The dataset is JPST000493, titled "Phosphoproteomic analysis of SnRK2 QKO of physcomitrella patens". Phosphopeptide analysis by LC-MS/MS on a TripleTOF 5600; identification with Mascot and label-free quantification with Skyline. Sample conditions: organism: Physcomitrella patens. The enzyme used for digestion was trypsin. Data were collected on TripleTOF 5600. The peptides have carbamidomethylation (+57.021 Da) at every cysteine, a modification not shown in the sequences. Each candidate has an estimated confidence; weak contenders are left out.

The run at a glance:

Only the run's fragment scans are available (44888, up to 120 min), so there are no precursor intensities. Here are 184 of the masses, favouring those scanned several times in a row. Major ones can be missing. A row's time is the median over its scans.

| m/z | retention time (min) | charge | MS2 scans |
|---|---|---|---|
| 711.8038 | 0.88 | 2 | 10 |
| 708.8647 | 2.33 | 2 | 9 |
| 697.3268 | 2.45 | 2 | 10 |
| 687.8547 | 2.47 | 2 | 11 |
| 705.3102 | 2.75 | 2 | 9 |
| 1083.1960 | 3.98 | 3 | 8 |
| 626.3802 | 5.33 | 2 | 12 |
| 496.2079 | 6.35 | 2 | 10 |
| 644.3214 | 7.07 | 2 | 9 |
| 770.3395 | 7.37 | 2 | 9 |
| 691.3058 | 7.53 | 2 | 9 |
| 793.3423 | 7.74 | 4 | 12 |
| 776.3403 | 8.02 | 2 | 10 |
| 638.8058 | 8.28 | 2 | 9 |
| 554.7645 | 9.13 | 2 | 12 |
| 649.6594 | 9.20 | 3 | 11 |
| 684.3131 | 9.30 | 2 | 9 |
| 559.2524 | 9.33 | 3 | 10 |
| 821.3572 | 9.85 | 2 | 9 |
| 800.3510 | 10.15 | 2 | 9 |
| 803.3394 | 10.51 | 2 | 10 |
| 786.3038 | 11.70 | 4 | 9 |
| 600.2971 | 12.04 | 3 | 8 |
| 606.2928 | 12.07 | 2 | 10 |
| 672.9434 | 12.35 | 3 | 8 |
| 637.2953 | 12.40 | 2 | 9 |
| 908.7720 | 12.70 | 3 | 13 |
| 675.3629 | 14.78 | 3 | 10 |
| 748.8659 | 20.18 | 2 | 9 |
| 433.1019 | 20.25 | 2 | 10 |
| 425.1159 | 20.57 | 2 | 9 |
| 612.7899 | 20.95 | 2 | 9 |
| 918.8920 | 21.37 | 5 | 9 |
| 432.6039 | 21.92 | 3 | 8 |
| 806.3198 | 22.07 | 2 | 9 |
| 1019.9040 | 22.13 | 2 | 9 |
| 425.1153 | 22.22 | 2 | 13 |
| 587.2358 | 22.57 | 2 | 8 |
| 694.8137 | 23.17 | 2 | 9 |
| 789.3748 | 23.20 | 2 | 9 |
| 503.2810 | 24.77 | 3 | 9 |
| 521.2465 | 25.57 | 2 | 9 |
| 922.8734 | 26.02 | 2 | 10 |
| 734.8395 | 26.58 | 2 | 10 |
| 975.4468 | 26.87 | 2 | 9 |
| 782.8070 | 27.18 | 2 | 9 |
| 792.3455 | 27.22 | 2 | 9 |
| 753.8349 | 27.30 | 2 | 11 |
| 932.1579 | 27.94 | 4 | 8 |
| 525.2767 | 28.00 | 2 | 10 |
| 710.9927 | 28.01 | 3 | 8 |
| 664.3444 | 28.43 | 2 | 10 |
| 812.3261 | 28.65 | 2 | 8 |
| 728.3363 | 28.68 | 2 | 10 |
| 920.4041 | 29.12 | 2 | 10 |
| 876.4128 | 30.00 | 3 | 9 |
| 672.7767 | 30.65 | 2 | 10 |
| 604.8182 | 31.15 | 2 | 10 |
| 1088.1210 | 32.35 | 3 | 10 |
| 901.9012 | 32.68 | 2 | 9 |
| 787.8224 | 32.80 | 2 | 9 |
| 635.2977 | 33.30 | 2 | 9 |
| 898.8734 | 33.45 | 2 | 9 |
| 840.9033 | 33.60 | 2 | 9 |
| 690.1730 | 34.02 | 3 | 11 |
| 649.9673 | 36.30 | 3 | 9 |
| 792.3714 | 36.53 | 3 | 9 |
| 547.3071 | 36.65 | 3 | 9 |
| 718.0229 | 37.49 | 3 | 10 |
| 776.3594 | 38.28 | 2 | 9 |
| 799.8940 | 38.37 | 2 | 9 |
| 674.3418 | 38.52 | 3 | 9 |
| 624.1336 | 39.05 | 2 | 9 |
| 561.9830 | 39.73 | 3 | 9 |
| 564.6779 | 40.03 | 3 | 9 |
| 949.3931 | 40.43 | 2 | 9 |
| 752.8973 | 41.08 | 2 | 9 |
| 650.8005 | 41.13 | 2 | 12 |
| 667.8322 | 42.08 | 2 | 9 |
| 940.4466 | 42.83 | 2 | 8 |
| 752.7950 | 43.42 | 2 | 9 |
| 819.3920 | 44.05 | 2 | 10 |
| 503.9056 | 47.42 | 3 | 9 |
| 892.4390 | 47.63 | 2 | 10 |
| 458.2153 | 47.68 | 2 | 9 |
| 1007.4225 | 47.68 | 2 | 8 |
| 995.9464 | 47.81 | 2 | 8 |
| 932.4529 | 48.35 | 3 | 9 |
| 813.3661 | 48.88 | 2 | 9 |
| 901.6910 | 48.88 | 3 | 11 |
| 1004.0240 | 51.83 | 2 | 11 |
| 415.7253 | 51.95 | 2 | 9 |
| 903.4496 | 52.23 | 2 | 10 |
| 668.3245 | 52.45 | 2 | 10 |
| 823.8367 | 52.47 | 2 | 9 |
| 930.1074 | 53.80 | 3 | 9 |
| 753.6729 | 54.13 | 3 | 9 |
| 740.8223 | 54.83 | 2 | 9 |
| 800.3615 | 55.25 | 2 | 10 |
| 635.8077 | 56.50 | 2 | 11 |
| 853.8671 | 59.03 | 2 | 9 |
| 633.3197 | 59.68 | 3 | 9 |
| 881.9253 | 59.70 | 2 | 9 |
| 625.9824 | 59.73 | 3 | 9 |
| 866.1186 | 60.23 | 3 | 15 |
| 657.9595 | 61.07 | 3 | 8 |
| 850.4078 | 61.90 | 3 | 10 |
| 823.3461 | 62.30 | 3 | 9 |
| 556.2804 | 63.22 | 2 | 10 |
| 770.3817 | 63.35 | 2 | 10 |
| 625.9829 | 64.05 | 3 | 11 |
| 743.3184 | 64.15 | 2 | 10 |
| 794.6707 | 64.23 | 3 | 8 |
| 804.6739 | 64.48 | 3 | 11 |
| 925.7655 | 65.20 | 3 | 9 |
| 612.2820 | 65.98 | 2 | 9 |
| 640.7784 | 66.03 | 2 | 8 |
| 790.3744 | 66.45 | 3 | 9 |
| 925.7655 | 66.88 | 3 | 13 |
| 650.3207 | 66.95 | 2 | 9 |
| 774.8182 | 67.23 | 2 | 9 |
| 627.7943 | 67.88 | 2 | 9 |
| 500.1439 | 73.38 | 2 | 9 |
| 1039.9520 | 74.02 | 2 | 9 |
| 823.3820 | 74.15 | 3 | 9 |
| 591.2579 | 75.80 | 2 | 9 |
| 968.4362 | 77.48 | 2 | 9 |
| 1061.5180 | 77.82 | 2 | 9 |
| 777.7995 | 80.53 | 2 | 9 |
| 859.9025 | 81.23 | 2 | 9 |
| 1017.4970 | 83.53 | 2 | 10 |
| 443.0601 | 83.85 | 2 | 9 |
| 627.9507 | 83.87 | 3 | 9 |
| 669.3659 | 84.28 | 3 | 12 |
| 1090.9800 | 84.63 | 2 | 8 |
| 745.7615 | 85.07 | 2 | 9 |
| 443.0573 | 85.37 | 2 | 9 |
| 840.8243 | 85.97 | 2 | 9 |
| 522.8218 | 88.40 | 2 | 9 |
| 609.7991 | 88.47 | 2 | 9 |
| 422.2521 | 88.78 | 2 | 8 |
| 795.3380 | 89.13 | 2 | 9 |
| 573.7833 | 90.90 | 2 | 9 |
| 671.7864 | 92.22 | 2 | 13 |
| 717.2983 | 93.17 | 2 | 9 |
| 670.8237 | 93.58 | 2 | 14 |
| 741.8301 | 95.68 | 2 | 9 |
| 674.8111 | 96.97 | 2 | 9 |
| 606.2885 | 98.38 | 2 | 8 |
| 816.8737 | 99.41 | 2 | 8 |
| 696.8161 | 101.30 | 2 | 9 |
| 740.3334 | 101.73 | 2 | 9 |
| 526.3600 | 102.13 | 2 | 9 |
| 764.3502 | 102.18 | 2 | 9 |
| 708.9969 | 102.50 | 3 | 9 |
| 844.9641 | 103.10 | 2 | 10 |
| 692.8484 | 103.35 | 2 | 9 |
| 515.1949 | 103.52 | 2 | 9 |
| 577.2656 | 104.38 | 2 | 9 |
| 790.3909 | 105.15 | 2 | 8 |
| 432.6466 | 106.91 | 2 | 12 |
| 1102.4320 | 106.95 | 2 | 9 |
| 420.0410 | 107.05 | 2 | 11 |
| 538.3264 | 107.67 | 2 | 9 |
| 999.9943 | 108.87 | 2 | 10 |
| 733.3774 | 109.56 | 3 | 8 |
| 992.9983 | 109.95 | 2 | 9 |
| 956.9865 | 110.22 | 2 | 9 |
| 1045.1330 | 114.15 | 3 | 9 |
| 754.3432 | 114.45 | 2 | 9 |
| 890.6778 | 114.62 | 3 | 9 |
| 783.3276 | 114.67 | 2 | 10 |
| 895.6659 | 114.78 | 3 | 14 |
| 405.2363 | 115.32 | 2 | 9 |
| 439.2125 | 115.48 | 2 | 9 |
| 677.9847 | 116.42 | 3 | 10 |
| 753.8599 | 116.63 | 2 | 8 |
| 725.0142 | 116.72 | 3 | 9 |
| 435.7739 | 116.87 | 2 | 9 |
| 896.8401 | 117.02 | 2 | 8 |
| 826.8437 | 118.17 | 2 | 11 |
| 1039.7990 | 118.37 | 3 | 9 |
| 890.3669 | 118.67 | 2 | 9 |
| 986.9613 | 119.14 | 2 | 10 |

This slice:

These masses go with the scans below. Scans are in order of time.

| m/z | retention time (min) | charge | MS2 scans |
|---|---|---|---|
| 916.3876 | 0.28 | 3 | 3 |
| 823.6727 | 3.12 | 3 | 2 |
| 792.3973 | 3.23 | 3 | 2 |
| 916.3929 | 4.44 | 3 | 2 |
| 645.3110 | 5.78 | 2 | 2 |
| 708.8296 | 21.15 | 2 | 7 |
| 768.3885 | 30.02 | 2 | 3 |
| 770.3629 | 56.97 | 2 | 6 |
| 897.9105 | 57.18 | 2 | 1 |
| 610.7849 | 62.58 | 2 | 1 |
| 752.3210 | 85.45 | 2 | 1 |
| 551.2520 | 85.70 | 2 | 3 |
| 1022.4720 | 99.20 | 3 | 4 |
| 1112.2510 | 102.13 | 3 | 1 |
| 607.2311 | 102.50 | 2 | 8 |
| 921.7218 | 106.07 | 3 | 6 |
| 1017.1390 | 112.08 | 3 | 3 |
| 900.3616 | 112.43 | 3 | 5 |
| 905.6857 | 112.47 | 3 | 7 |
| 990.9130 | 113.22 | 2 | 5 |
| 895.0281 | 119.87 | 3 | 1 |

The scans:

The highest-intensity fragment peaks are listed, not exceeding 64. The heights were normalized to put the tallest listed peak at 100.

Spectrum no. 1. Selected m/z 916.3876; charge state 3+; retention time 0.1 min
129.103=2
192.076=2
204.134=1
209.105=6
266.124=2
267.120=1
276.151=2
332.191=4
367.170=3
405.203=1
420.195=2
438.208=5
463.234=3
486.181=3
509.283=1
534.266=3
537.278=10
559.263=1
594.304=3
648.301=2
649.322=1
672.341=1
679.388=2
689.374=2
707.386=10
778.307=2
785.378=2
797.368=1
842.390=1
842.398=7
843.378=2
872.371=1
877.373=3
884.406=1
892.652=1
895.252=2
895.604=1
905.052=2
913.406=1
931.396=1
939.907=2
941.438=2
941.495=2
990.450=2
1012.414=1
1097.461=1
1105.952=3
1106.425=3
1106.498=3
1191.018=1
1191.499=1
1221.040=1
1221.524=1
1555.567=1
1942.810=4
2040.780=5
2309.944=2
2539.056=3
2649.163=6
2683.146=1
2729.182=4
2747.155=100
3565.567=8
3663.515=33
Hits:
- AHGTAVGLPSDADM[+15.9949]GNS[+79.9663]EVGHNAMGAGK (confidence 0.95)
What each peak is:
129.103: y1-H2O
204.134: y2
209.105: b2
266.124: b3
332.191: y4
367.170: b4
420.195: b5-H2O
438.208: b5
463.234: y5
486.181: PSDAD internal
509.283: a6
534.266: y6
537.278: b6
594.304: b7
648.301: y7
679.388: a8
689.374: b8-H2O
707.386: b8
778.307: y15^2
785.378: y8
842.398: y9
1105.952: y22^2
1106.498: y23-H3PO4^2
1191.018: y24^2
1221.040: y26-H3PO4^2
1942.810: y20-H3PO4
2040.780: y20
2309.944: y23
2539.056: y26
2747.155: p

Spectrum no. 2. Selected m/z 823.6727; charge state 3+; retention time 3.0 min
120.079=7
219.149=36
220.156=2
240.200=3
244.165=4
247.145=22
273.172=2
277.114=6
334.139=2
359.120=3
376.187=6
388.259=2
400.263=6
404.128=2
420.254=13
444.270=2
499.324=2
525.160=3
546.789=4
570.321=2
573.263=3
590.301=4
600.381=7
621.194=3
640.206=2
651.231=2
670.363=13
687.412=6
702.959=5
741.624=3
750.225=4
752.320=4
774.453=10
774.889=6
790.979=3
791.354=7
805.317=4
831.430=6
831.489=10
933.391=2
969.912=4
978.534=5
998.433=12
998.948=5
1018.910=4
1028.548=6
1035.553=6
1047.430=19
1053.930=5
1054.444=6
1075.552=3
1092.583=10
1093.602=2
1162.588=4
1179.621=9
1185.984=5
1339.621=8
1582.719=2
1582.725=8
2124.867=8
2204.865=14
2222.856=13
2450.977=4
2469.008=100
Hits:
- VFEGGDS[+79.9663]DNECSGGFGSSTVRPK (confidence 0.99)
What each peak is:
120.079: imm. F
219.149: a2
244.165: y2
247.145: b2
334.139: FEG internal
359.120: DNE internal
376.187: b3
400.263: y3
546.789: y11^2
590.301: y12^2
600.381: y5
687.412: y6
741.624: y21^3
774.453: y7
969.912: y19-H3PO4^2
978.534: y9
998.433: y20-H3PO4^2
1018.910: y19^2
1035.553: y10
1047.430: y20^2
1075.552: y11-NH3
1092.583: y11
1162.588: y12-NH3
1179.621: y12
1339.621: y13
1582.725: y15
2124.867: y21-H3PO4
2204.865: y21-H2O
2222.856: y21
2469.008: p

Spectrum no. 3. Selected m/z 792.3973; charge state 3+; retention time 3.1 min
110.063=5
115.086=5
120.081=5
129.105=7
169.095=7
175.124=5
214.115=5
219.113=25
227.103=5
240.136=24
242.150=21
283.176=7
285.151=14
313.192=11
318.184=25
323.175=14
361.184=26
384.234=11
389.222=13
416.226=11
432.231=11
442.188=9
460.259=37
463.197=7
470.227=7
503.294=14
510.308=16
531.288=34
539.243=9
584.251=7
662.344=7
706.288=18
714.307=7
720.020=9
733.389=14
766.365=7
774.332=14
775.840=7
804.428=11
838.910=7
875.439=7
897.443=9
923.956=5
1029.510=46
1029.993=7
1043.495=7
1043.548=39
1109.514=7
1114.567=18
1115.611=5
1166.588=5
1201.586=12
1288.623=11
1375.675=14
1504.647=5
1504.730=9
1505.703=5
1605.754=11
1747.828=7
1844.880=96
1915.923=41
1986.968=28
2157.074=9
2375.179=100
Hits:
- FAVAAAPAATESSSAPAAAAKEEEK (confidence 0.99)
What each peak is:
120.081: imm. F
219.113: b2
240.136: AAP internal
242.150: AVA internal
318.184: b3
389.222: b4
460.259: b5
470.227: PAATE internal
510.308: PAAAAK internal
531.288: b6
662.344: y5
838.910: y17^2
875.439: y8
1029.510: y22^2
1043.548: y10
1114.567: y11
1201.586: y12
1288.623: y13
1375.675: y14
1504.730: y15
1605.754: y16
1747.828: y18
1844.880: y19
1915.923: y20
1986.968: y21
2157.074: y23
2375.179: p

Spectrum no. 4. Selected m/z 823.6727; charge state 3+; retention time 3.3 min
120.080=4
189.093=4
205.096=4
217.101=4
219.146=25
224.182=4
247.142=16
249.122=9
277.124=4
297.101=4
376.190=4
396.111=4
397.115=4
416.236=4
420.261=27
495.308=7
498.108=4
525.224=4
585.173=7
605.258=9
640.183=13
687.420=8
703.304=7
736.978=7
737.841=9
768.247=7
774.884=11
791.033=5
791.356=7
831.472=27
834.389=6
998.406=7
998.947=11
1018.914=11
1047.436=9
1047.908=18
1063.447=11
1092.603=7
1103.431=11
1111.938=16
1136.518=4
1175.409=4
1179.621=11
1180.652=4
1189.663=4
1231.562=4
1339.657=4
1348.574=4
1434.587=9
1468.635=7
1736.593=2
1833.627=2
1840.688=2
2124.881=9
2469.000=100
Same precursor as scan 2 and at about the same time. The peaks in common include that scan's b2, b3, y6, y11, y12, y19^2 and y20^2.
Hits:
- VFEGGDS[+79.9663]DNECSGGFGSSTVRPK (confidence 0.90)
What each peak is:
120.080: imm. F
219.146: a2
247.142: b2
376.190: b3
416.236: y8^2
605.258: b6
687.420: y6
791.033: p-H3PO4^3
831.472: y8
1018.914: y19^2
1047.436: y20^2
1092.603: y11
1103.431: y21-NH3^2
1111.938: y21^2
1179.621: y12
1339.657: y13
2124.881: y21-H3PO4

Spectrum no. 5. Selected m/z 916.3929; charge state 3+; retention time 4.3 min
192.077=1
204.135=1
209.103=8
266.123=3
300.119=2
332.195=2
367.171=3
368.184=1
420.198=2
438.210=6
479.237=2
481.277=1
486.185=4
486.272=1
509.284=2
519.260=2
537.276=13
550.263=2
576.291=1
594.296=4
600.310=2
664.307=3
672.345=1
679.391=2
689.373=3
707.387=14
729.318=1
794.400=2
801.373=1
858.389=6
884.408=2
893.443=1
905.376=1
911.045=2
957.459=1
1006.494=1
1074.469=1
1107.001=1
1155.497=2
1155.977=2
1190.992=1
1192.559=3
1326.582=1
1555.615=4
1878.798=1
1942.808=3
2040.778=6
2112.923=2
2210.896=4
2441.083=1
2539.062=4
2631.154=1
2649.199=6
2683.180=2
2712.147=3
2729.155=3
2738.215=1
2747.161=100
The same precursor as scan 1, but 4 min later. A modification may sit on another residue here, which would move the fragments between the two sites. The peaks in common include scan 1's b6, b7, b8, y2, y4, y20, y24^2 and y26.
Hits:
- AHGTAVGLPSDADMGNS[+79.9663]EVGHNAM[+15.9949]GAGK (confidence 0.99)
What each peak is:
204.135: y2
209.103: b2
266.123: b3
300.119: PSD internal
332.195: y4
367.171: b4
420.198: b5-H2O
438.210: b5
479.237: y5
486.185: PSDAD internal
509.284: a6
519.260: b6-H2O
537.276: b6
550.263: y6
576.291: b7-H2O
594.296: b7
600.310: y7-CH4SO
664.307: y7
679.391: a8
689.373: b8-H2O
707.387: b8
729.318: y15-H3PO4^2
801.373: y8
858.389: y9
957.459: y10
1006.494: b11
1155.497: y23^2
1190.992: y24^2
1192.559: b13
1326.582: y14-H3PO4
1555.615: y15
1942.808: y20-H3PO4
2040.778: y20
2112.923: y22-H3PO4
2210.896: y22
2441.083: y26-H3PO4
2539.062: y26
2747.161: p

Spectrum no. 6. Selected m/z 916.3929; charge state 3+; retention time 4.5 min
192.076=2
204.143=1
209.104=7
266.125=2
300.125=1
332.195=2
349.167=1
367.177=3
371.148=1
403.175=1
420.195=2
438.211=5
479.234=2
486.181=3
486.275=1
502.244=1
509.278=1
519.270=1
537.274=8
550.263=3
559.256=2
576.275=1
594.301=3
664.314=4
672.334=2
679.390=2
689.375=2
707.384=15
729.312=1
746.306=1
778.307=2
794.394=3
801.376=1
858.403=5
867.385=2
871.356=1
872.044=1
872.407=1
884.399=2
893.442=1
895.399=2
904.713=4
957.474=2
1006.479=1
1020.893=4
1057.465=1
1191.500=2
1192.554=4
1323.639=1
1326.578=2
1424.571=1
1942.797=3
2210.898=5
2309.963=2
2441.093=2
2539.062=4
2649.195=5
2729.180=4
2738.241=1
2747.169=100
The same precursor as scan 5 and at about the same time. The peaks in common include scan 5's y5, y6, y7, y8, y9, y10, y22 and y26.
Hits:
- AHGTAVGLPSDADMGNS[+79.9663]EVGHNAM[+15.9949]GAGK (confidence 0.99)
What each peak is:
209.104: b2
266.125: b3
332.195: y4
349.167: b4-H2O
367.177: b4
420.195: b5-H2O
438.211: b5
479.234: y5
486.181: PSDAD internal
519.270: b6-H2O
537.274: b6
550.263: y6
594.301: b7
664.314: y7
679.390: a8
689.375: b8-H2O
707.384: b8
729.312: y15-H3PO4^2
746.306: y15-CH4SO^2
778.307: y15^2
794.394: y9-CH4SO
801.376: y8
858.403: y9
957.474: y10
1006.479: b11
1020.893: y20^2
1192.554: b13
1326.578: y14-H3PO4
1424.571: y14
1942.797: y20-H3PO4
2210.898: y22
2309.963: y23
2441.093: y26-H3PO4
2539.062: y26
2747.169: p

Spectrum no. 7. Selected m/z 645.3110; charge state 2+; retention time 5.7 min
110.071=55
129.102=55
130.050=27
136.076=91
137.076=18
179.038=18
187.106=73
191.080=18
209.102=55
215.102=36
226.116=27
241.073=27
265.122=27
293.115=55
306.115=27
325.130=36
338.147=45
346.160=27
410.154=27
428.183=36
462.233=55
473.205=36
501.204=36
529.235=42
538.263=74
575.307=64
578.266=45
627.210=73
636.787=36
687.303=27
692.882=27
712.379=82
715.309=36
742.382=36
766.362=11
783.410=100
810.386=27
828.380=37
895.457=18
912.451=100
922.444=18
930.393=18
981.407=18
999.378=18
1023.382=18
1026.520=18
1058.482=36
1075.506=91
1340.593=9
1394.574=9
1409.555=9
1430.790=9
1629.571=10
Hits:
- DVYEAHLSNNK (confidence 0.99)
What each peak is:
110.071: imm. H
129.102: y1-H2O
136.076: imm. Y
187.106: a2
209.102: AH internal
215.102: b2
293.115: YE internal
338.147: EAH internal
462.233: y4
538.263: y9^2
575.307: y5
636.787: p-NH3^2
712.379: y6
715.309: b6
783.410: y7
810.386: b7-H2O
828.380: b7
912.451: y8
1058.482: y9-NH3
1075.506: y9

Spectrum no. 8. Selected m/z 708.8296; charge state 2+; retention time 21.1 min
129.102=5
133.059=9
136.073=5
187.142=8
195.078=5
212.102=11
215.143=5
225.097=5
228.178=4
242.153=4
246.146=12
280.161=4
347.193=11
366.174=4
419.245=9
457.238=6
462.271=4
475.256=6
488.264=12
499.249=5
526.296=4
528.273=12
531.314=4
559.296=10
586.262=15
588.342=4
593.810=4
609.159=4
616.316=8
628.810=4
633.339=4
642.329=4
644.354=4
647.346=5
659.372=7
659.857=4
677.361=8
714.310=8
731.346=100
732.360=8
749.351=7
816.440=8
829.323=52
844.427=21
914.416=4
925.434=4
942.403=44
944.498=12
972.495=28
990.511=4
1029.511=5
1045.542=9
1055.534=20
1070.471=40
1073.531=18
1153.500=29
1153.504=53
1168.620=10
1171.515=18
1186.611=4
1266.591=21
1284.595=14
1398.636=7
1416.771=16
Hits:
- RVYS[+79.9663]AGDIQTLN (confidence 0.99)
What each peak is:
133.059: y1
136.073: imm. Y
228.178: a2
246.146: y2
347.193: y3
366.174: b7-H3PO4^2
419.245: b3
457.238: y4-H2O
475.256: y4
488.264: b4-H3PO4
559.296: b5-H3PO4
586.262: b10^2
588.342: y5
593.810: b11-H3PO4^2
616.316: b6-H3PO4
714.310: b6
731.346: b7-H3PO4
829.323: b7
844.427: b8-H3PO4
914.416: a8
942.403: b8
972.495: b9-H3PO4
1070.471: b9
1073.531: b10-H3PO4
1153.504: b10-H2O
1171.515: b10
1186.611: b11-H3PO4
1266.591: b11-H2O
1284.595: b11

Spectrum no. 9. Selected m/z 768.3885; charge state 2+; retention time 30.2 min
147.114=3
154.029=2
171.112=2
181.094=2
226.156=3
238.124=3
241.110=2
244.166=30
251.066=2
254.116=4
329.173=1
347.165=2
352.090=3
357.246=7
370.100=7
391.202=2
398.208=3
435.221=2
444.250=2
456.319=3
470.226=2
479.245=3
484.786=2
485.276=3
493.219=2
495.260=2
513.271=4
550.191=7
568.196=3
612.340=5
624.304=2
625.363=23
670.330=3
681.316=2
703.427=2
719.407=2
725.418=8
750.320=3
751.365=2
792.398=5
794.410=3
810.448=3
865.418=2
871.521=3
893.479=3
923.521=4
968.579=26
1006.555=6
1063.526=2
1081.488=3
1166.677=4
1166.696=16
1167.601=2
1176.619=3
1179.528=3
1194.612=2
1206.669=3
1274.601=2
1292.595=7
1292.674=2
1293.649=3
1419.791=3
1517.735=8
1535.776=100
Hits:
- STT[+79.9663]PTPTGSGLVIPK (confidence 0.90)
- S[+79.9663]TTPTPTGSGLVIPK (confidence 0.05)
The fragments leave the site open.
What each peak is, assuming the first:
147.114: y1
226.156: y2-H2O
244.166: y2
352.090: b3-H2O
357.246: y3
370.100: b3
456.319: y4
470.226: b5-H3PO4
484.786: y10^2
550.191: b5-H2O
568.196: b5
625.363: y13-H3PO4^2
719.407: p-H3PO4^2
871.521: y9
968.579: y10
1166.677: y12
1179.528: b12
1274.601: b13-H2O
1292.595: b13
1535.776: p

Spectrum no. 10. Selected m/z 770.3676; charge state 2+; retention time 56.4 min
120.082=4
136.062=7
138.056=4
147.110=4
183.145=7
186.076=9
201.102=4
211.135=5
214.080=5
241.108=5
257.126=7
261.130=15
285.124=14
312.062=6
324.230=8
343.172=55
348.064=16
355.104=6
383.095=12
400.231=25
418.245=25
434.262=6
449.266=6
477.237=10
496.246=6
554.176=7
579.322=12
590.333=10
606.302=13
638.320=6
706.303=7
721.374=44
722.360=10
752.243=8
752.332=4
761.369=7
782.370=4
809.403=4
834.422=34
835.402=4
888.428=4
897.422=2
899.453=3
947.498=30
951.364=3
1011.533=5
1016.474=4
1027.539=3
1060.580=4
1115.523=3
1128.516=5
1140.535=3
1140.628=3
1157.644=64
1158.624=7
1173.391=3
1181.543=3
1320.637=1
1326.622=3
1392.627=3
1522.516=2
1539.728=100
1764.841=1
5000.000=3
Hits:
- S[+79.9663]SGAPLILDGDSSLK (confidence 0.60)
- SS[+79.9663]GAPLILDGDSSLK (confidence 0.40)
The fragments leave the site open.
What each peak is, assuming the first:
147.110: y1
214.080: b3-H3PO4
285.124: b4-H3PO4
312.062: b3
324.230: PLI internal
383.095: b4
434.262: y4
579.322: y11^2
606.302: y6
721.374: p-H3PO4^2
761.369: p-H2O^2
834.422: y8
947.498: y9
1060.580: y10
1140.628: y11-NH3
1157.644: y11
1539.728: p

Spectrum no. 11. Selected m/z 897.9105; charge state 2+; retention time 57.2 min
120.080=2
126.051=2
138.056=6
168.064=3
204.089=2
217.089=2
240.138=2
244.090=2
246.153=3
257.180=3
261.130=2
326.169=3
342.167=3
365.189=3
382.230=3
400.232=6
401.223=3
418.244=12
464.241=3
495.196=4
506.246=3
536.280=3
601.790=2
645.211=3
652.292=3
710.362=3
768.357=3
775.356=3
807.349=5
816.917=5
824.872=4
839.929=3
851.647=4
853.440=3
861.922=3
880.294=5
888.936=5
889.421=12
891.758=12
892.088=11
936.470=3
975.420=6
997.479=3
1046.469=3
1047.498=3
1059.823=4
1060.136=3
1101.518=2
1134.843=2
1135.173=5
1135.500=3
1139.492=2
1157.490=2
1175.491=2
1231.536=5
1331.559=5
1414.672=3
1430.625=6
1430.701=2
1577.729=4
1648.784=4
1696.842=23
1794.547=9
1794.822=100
Hits:
- ILS[+79.9663]GLGQAADGHMAM[+15.9949]AR (confidence 0.45)
- ILS[+79.9663]GLGQAADGHM[+15.9949]AMAR (confidence 0.40)
The fragments leave the site open.
What each peak is, assuming the first:
246.153: y2
400.232: y4-CH4SO
975.420: y9
1046.469: y10
1157.490: y11-NH3
1231.536: y12
1331.559: b13
1794.822: p

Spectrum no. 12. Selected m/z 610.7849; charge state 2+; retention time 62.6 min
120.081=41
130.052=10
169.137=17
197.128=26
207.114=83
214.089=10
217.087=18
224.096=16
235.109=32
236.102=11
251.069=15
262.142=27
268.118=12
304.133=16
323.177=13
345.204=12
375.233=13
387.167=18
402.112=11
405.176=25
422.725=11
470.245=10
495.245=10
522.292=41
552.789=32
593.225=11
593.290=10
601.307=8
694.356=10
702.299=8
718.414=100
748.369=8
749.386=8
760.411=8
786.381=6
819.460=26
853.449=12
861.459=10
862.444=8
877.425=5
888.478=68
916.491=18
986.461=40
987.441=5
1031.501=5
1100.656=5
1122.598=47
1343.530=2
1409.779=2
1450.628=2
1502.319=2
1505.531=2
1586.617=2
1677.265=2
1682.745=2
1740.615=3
Hits:
- SFS[+79.9663]TPVFIDK (confidence 0.99)
What each peak is:
120.081: imm. F
197.128: PV internal
207.114: a2
235.109: b2
262.142: y2
304.133: b3-H3PO4
402.112: b3
405.176: b4-H3PO4
522.292: y4
601.307: b6-H3PO4
718.414: y6
748.369: b7-H3PO4
819.460: y7
861.459: b8-H3PO4
888.478: y8-H3PO4
986.461: y8

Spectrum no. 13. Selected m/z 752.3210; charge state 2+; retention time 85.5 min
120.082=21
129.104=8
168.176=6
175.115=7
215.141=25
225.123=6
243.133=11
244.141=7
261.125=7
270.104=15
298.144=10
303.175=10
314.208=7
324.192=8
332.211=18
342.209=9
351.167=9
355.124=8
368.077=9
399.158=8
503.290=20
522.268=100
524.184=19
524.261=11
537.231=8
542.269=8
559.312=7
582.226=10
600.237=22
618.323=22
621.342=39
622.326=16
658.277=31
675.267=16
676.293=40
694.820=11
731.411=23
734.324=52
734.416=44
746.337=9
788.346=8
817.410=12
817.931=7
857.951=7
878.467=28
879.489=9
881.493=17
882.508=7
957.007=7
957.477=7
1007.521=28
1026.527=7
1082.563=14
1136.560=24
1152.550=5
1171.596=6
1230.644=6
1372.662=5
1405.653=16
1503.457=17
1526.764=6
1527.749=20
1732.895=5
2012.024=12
Hits:
- S[+79.9663]AEEEFLDSLQR (confidence 0.99)
What each peak is:
120.082: imm. F
270.104: b3-H3PO4
303.175: y2
399.158: b4-H3PO4
503.290: y4
618.323: y5
675.267: b6-H3PO4
731.411: y6
788.346: b7-H3PO4
878.467: y7
1007.521: y8
1136.560: y9
Probably mixed in: ELVAEGKPEAFGGSFLVPSYR, charge 3, m/z 751.72; its peaks: b2 243.133, y4 522.268, y6 734.416, y7 881.493, y10 1082.563, b11 1171.596, y14 1526.764

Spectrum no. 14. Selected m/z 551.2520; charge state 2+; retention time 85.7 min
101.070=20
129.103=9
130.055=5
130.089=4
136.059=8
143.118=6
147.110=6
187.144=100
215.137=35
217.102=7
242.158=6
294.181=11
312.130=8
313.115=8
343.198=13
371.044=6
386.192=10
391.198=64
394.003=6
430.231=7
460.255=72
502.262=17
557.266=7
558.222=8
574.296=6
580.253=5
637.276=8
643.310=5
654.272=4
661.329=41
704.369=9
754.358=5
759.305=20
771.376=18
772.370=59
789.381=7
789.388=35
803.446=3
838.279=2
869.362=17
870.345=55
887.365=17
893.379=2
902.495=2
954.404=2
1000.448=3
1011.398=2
Hits:
- TLQSNPS[+79.9663]FK (confidence 0.99)
What each peak is:
101.070: imm. Q
129.103: y1-H2O
130.089: y1-NH3
147.110: y1
187.144: a2
215.137: b2
294.181: y2
343.198: b3
430.231: b4
460.255: y4-H3PO4
502.262: p-H3PO4^2
574.296: y5-H3PO4
654.272: y5-H2O
661.329: y6-H3PO4
759.305: y6
789.388: y7-H3PO4
869.362: y7-H2O
870.345: y7-NH3
887.365: y7
1000.448: y8

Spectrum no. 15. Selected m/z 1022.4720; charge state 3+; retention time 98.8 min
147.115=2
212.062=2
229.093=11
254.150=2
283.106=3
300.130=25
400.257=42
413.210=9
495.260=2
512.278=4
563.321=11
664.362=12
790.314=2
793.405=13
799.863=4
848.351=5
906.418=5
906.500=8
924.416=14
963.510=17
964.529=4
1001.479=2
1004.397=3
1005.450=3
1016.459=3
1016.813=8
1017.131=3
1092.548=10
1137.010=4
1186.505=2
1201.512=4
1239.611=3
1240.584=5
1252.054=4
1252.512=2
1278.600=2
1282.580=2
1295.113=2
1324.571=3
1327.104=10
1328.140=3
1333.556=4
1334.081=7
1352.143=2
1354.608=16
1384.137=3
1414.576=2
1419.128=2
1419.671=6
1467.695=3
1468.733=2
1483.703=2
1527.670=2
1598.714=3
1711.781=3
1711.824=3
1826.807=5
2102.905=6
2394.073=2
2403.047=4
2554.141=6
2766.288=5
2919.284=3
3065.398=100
Hits:
- NNAIVCNIGHFDNEIDM[+15.9949]EGLETYPGVK (confidence 0.99)
What each peak is:
147.115: y1
229.093: b2
254.150: PGV internal
283.106: b3-NH3
300.130: b3
400.257: y4
413.210: b4
495.260: b5-NH3
512.278: b5
563.321: y5
664.362: y6
793.405: y7
799.863: b14^2
906.500: y8
963.510: y9
1016.459: p-H2O^3
1016.813: p-NH3^3
1092.548: y10
1137.010: b20^2
1201.512: b21^2
1239.611: y11
1240.584: b11
1252.054: b22^2
1324.571: b23-H2O^2
1327.104: y23^2
1333.556: b23^2
1354.608: y12
1467.695: y13
1598.714: b14
1711.781: b15
1826.807: b16
2102.905: b18
2394.073: y21
2554.141: y22
2766.288: y24
2919.284: b26
3065.398: p

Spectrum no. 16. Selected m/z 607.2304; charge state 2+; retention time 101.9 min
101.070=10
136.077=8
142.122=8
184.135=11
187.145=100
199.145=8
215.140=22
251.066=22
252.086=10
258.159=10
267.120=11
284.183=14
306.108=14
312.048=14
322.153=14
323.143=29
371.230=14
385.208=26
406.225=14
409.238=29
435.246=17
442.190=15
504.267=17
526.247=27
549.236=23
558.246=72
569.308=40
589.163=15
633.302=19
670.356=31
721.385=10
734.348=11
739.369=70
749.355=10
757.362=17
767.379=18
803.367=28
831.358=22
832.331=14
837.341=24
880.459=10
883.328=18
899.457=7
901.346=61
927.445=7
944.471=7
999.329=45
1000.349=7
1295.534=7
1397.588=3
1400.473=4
Hits:
- TLS[+79.9663]TES[+79.9663]LM[+15.9949]R (confidence 0.98)
What each peak is:
187.145: a2
215.140: b2
258.159: y2-CH4SO
322.153: y2
385.208: b4-H3PO4
504.267: y4-H3PO4
558.246: p-H3PO4^2
633.302: y5-H3PO4
734.348: y6-H3PO4
832.331: y6
901.346: y7-H3PO4
999.329: y7

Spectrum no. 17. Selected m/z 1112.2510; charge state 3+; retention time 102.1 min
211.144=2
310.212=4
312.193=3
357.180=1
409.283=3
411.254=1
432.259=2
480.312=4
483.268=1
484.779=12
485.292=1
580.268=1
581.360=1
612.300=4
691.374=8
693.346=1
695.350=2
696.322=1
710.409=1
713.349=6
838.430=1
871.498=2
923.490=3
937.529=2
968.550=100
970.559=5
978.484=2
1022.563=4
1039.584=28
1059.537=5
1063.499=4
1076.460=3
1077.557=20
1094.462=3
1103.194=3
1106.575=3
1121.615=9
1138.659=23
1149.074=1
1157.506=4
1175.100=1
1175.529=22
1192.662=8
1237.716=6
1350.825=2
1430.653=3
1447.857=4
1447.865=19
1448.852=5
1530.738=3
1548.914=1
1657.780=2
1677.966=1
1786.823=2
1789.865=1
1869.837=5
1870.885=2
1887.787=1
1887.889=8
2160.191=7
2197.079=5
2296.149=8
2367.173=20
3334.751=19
Hits:
- VAS[+79.9663]PPTGVGETVPSAGAVETPIVVAPPATAVSVAR (confidence 0.75)
- VASPPT[+79.9663]GVGETVPSAGAVETPIVVAPPATAVSVAR (confidence 0.15)
The fragments leave the site open.
What each peak is, assuming the first:
211.144: PI internal
310.212: PIV internal
312.193: TPI internal
409.283: PIVV internal
432.259: y4
484.779: y10^2
691.374: b8-H3PO4
871.498: y9
968.550: y10
978.484: b11-H3PO4
1022.563: y11-NH3
1039.584: y11
1076.460: b11
1077.557: b12-H3PO4
1106.575: p-NH3^3
1121.615: y12-NH3
1138.659: y12
1157.506: b12-H2O
1175.529: b12
1237.716: y13
1350.825: y14
1430.653: b15
1447.865: y15
1548.914: y16
1657.780: b18
1677.966: y17
1786.823: b19
1789.865: b20-H3PO4
1869.837: b20-H2O
1887.889: b20
2160.191: y23
2197.079: b23
2296.149: b24
2367.173: b25

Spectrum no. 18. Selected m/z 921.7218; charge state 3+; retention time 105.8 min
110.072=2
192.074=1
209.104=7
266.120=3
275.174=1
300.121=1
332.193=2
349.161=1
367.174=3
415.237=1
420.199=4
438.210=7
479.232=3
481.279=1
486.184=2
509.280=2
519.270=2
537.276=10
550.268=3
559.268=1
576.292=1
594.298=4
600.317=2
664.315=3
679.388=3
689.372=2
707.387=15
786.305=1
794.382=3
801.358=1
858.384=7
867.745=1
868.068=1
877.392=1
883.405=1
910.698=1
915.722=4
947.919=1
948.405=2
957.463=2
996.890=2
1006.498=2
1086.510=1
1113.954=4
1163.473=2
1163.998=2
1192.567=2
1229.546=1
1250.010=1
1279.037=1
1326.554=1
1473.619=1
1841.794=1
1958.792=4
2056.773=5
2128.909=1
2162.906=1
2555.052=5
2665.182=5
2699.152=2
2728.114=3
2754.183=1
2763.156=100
Relative to scan 5, the neutral mass is about 15.99 Da heavier. The peaks in common include that scan's b13, y4, y5, y6, y7, y8, y9 and y10. Shifted by that mass, divided by the ion's charge: scan 5's y20 to 2056.773, y23^2 to 1163.473, y26 to 2555.052.
Hits:
- AHGTAVGLPSDADM[+15.9949]GNS[+79.9663]EVGHNAM[+15.9949]GAGK (confidence 0.99)
What each peak is:
110.072: imm. H
209.104: b2
266.120: b3
275.174: y3
300.121: PSD internal
332.193: y4
349.161: b4-H2O
367.174: b4
420.199: b5-H2O
438.210: b5
479.232: y5
486.184: PSDAD internal
509.280: a6
519.270: b6-H2O
537.276: b6
550.268: y6
576.292: b7-H2O
594.298: b7
664.315: y7
679.388: a8
689.372: b8-H2O
707.387: b8
786.305: y15^2
801.358: y8
858.384: y9
915.722: p-H2O^3
957.463: y10
1006.498: b11
1086.510: y11
1113.954: y22^2
1163.473: y23^2
1192.567: b13
1473.619: y15-H3PO4
1958.792: y20-H3PO4
2056.773: y20
2128.909: y22-H3PO4
2555.052: y26
2763.156: p

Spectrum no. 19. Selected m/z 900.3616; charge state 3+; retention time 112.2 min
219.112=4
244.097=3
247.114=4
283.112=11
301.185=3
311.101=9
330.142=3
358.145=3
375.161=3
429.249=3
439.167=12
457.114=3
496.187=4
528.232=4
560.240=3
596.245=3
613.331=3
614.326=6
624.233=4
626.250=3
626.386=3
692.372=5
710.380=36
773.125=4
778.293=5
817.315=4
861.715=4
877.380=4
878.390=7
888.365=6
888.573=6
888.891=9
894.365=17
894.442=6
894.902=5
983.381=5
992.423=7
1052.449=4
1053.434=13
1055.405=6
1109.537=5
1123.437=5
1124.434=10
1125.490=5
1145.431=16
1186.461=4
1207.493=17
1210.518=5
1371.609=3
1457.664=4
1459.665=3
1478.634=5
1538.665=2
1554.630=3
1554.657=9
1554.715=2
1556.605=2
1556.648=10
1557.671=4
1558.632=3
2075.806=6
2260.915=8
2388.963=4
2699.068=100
Hits:
- M[+15.9949]YQGAGGDMDGAMDDDAPAPSGGSGAGPK (confidence 0.55)
What each peak is:
283.112: a2
301.185: y3
311.101: b2
429.249: y5
439.167: b3
496.187: b4
596.245: a6
624.233: b6
778.293: b8-H2O
894.365: p-H2O^3
1186.461: y27-NH3^2
2075.806: y23
2260.915: y26
2388.963: y27
2699.068: p

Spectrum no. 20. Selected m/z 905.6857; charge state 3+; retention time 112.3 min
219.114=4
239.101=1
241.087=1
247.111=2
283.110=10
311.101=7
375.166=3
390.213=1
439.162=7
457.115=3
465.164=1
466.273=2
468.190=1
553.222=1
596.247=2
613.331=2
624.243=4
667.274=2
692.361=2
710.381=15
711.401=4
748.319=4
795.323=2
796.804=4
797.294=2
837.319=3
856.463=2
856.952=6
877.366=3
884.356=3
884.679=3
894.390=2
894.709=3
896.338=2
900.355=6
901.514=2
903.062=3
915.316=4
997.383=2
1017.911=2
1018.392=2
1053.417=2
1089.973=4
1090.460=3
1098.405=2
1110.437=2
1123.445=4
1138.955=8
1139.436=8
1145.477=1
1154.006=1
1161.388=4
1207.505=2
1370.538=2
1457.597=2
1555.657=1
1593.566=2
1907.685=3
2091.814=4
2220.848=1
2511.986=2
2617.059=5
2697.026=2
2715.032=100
Hits: none found

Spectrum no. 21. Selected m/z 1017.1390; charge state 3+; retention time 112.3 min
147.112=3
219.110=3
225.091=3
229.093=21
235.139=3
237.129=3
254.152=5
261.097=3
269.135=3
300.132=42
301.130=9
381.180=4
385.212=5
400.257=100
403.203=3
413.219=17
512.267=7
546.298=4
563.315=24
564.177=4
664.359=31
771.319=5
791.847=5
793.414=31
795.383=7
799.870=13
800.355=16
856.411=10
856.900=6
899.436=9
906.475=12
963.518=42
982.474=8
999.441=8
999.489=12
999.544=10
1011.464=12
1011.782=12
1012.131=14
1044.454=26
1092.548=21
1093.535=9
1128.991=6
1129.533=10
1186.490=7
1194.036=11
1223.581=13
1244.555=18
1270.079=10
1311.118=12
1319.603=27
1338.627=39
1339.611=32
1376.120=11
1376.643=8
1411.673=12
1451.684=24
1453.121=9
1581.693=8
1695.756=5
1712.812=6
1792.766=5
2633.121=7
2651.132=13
Relative to scan 15, this peptide measures about 16.00 Da lighter. Recurring here: that scan's b14^2, y1, y4, y5, y6, y7, y9 and y10. Shifted by that mass, divided by the ion's charge: scan 15's b20^2 to 1128.991, y12 to 1338.627, y13 to 1451.684.
Hits:
- NNAIVCNIGHFDNEIDMEGLETYPGVK (confidence 0.99)
What each peak is:
147.112: y1
229.093: b2
254.152: PGV internal
300.132: b3
400.257: y4
413.219: b4
546.298: y5-NH3
563.315: y5
664.359: y6
793.414: y7
799.870: b14^2
856.411: b15^2
899.436: b8
963.518: y9
1011.464: p-NH3^3
1092.548: y10
1093.535: b10
1128.991: b20^2
1223.581: y11
1338.627: y12
1451.684: y13
1581.693: b14-NH3
1792.766: y16-NH3
2633.121: b23-NH3

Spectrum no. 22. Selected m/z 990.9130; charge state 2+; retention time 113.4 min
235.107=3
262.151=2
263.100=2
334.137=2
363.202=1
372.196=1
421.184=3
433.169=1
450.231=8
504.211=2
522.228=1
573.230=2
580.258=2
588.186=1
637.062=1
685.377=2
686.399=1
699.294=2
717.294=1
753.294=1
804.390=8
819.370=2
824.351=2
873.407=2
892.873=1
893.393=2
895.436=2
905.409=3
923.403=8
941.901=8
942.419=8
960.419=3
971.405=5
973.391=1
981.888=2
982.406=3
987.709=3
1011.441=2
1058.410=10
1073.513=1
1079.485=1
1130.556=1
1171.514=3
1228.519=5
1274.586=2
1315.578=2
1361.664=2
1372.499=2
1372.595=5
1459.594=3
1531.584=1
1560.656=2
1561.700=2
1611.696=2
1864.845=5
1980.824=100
Hits:
- DFASTSGSGLSS[+79.9663]PQESTSR (confidence 0.95)
What each peak is:
235.107: a2
262.151: y2
263.100: b2
334.137: b3
363.202: y3
450.231: y4
504.211: b5-H2O
522.228: b5
753.294: b8
804.390: y7
824.351: y16^2
873.407: y8-H3PO4
905.409: b10-H2O
923.403: b10
960.419: y9-H3PO4
981.888: p-H2O^2
982.406: p-NH3^2
1058.410: y9
1073.513: y10-H3PO4
1079.485: b12-H3PO4
1130.556: y11-H3PO4
1171.514: y10
1228.519: y11
1274.586: y13-H3PO4
1315.578: y12
1372.595: y13
1459.594: y14
1531.584: b15
1560.656: y15
1980.824: p

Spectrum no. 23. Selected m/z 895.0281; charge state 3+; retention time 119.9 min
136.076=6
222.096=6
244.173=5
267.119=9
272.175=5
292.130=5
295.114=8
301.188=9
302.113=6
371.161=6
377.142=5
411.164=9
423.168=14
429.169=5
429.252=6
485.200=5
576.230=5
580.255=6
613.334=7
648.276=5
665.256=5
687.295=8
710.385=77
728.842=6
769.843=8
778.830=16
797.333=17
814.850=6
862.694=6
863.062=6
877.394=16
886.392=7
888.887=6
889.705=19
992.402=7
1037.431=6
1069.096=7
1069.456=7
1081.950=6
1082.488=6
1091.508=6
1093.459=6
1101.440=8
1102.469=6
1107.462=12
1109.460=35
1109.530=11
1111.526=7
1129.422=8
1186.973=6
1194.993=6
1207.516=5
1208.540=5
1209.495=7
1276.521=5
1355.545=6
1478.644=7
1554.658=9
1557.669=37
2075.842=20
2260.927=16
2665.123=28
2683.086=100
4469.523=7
Hits:
- MYQGAGGDMDGAMDDDAPAPSGGSGAGPK (confidence 0.90)
What each peak is:
136.076: imm. Y
267.119: a2
295.114: b2
301.188: y3
423.168: b3
429.252: y5
1093.459: y25-H2O^2
1102.469: y25^2
1194.993: y27^2
1276.521: y28^2
2075.842: y23
2260.927: y26
2683.086: p

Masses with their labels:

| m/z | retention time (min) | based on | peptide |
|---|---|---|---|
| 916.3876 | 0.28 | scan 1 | AHGTAVGLPSDADM[+15.9949]GNS[+79.9663]EVGHNAMGAGK |
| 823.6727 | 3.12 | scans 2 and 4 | VFEGGDS[+79.9663]DNECSGGFGSSTVRPK |
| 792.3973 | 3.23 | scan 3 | FAVAAAPAATESSSAPAAAAKEEEK |
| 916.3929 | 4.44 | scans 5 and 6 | AHGTAVGLPSDADMGNS[+79.9663]EVGHNAM[+15.9949]GAGK |
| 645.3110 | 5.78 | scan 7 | DVYEAHLSNNK |
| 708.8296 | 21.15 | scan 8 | RVYS[+79.9663]AGDIQTLN |
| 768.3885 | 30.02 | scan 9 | STT[+79.9663]PTPTGSGLVIPK (site uncertain) |
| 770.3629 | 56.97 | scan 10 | S[+79.9663]SGAPLILDGDSSLK (site uncertain) |
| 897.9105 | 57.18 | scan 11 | ILS[+79.9663]GLGQAADGHMAM[+15.9949]AR (site uncertain) |
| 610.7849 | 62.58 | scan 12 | SFS[+79.9663]TPVFIDK |
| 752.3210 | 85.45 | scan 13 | S[+79.9663]AEEEFLDSLQR |
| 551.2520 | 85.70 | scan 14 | TLQSNPS[+79.9663]FK |
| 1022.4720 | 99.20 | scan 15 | NNAIVCNIGHFDNEIDM[+15.9949]EGLETYPGVK |
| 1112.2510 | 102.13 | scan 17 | VAS[+79.9663]PPTGVGETVPSAGAVETPIVVAPPATAVSVAR (site uncertain) |
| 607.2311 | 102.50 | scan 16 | TLS[+79.9663]TES[+79.9663]LM[+15.9949]R |
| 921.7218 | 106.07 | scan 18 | AHGTAVGLPSDADM[+15.9949]GNS[+79.9663]EVGHNAM[+15.9949]GAGK |
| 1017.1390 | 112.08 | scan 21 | NNAIVCNIGHFDNEIDMEGLETYPGVK |
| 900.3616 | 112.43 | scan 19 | M[+15.9949]YQGAGGDMDGAMDDDAPAPSGGSGAGPK (uncertain) |
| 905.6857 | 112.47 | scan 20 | no label |
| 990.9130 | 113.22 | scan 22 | DFASTSGSGLSS[+79.9663]PQESTSR |
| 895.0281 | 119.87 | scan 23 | MYQGAGGDMDGAMDDDAPAPSGGSGAGPK |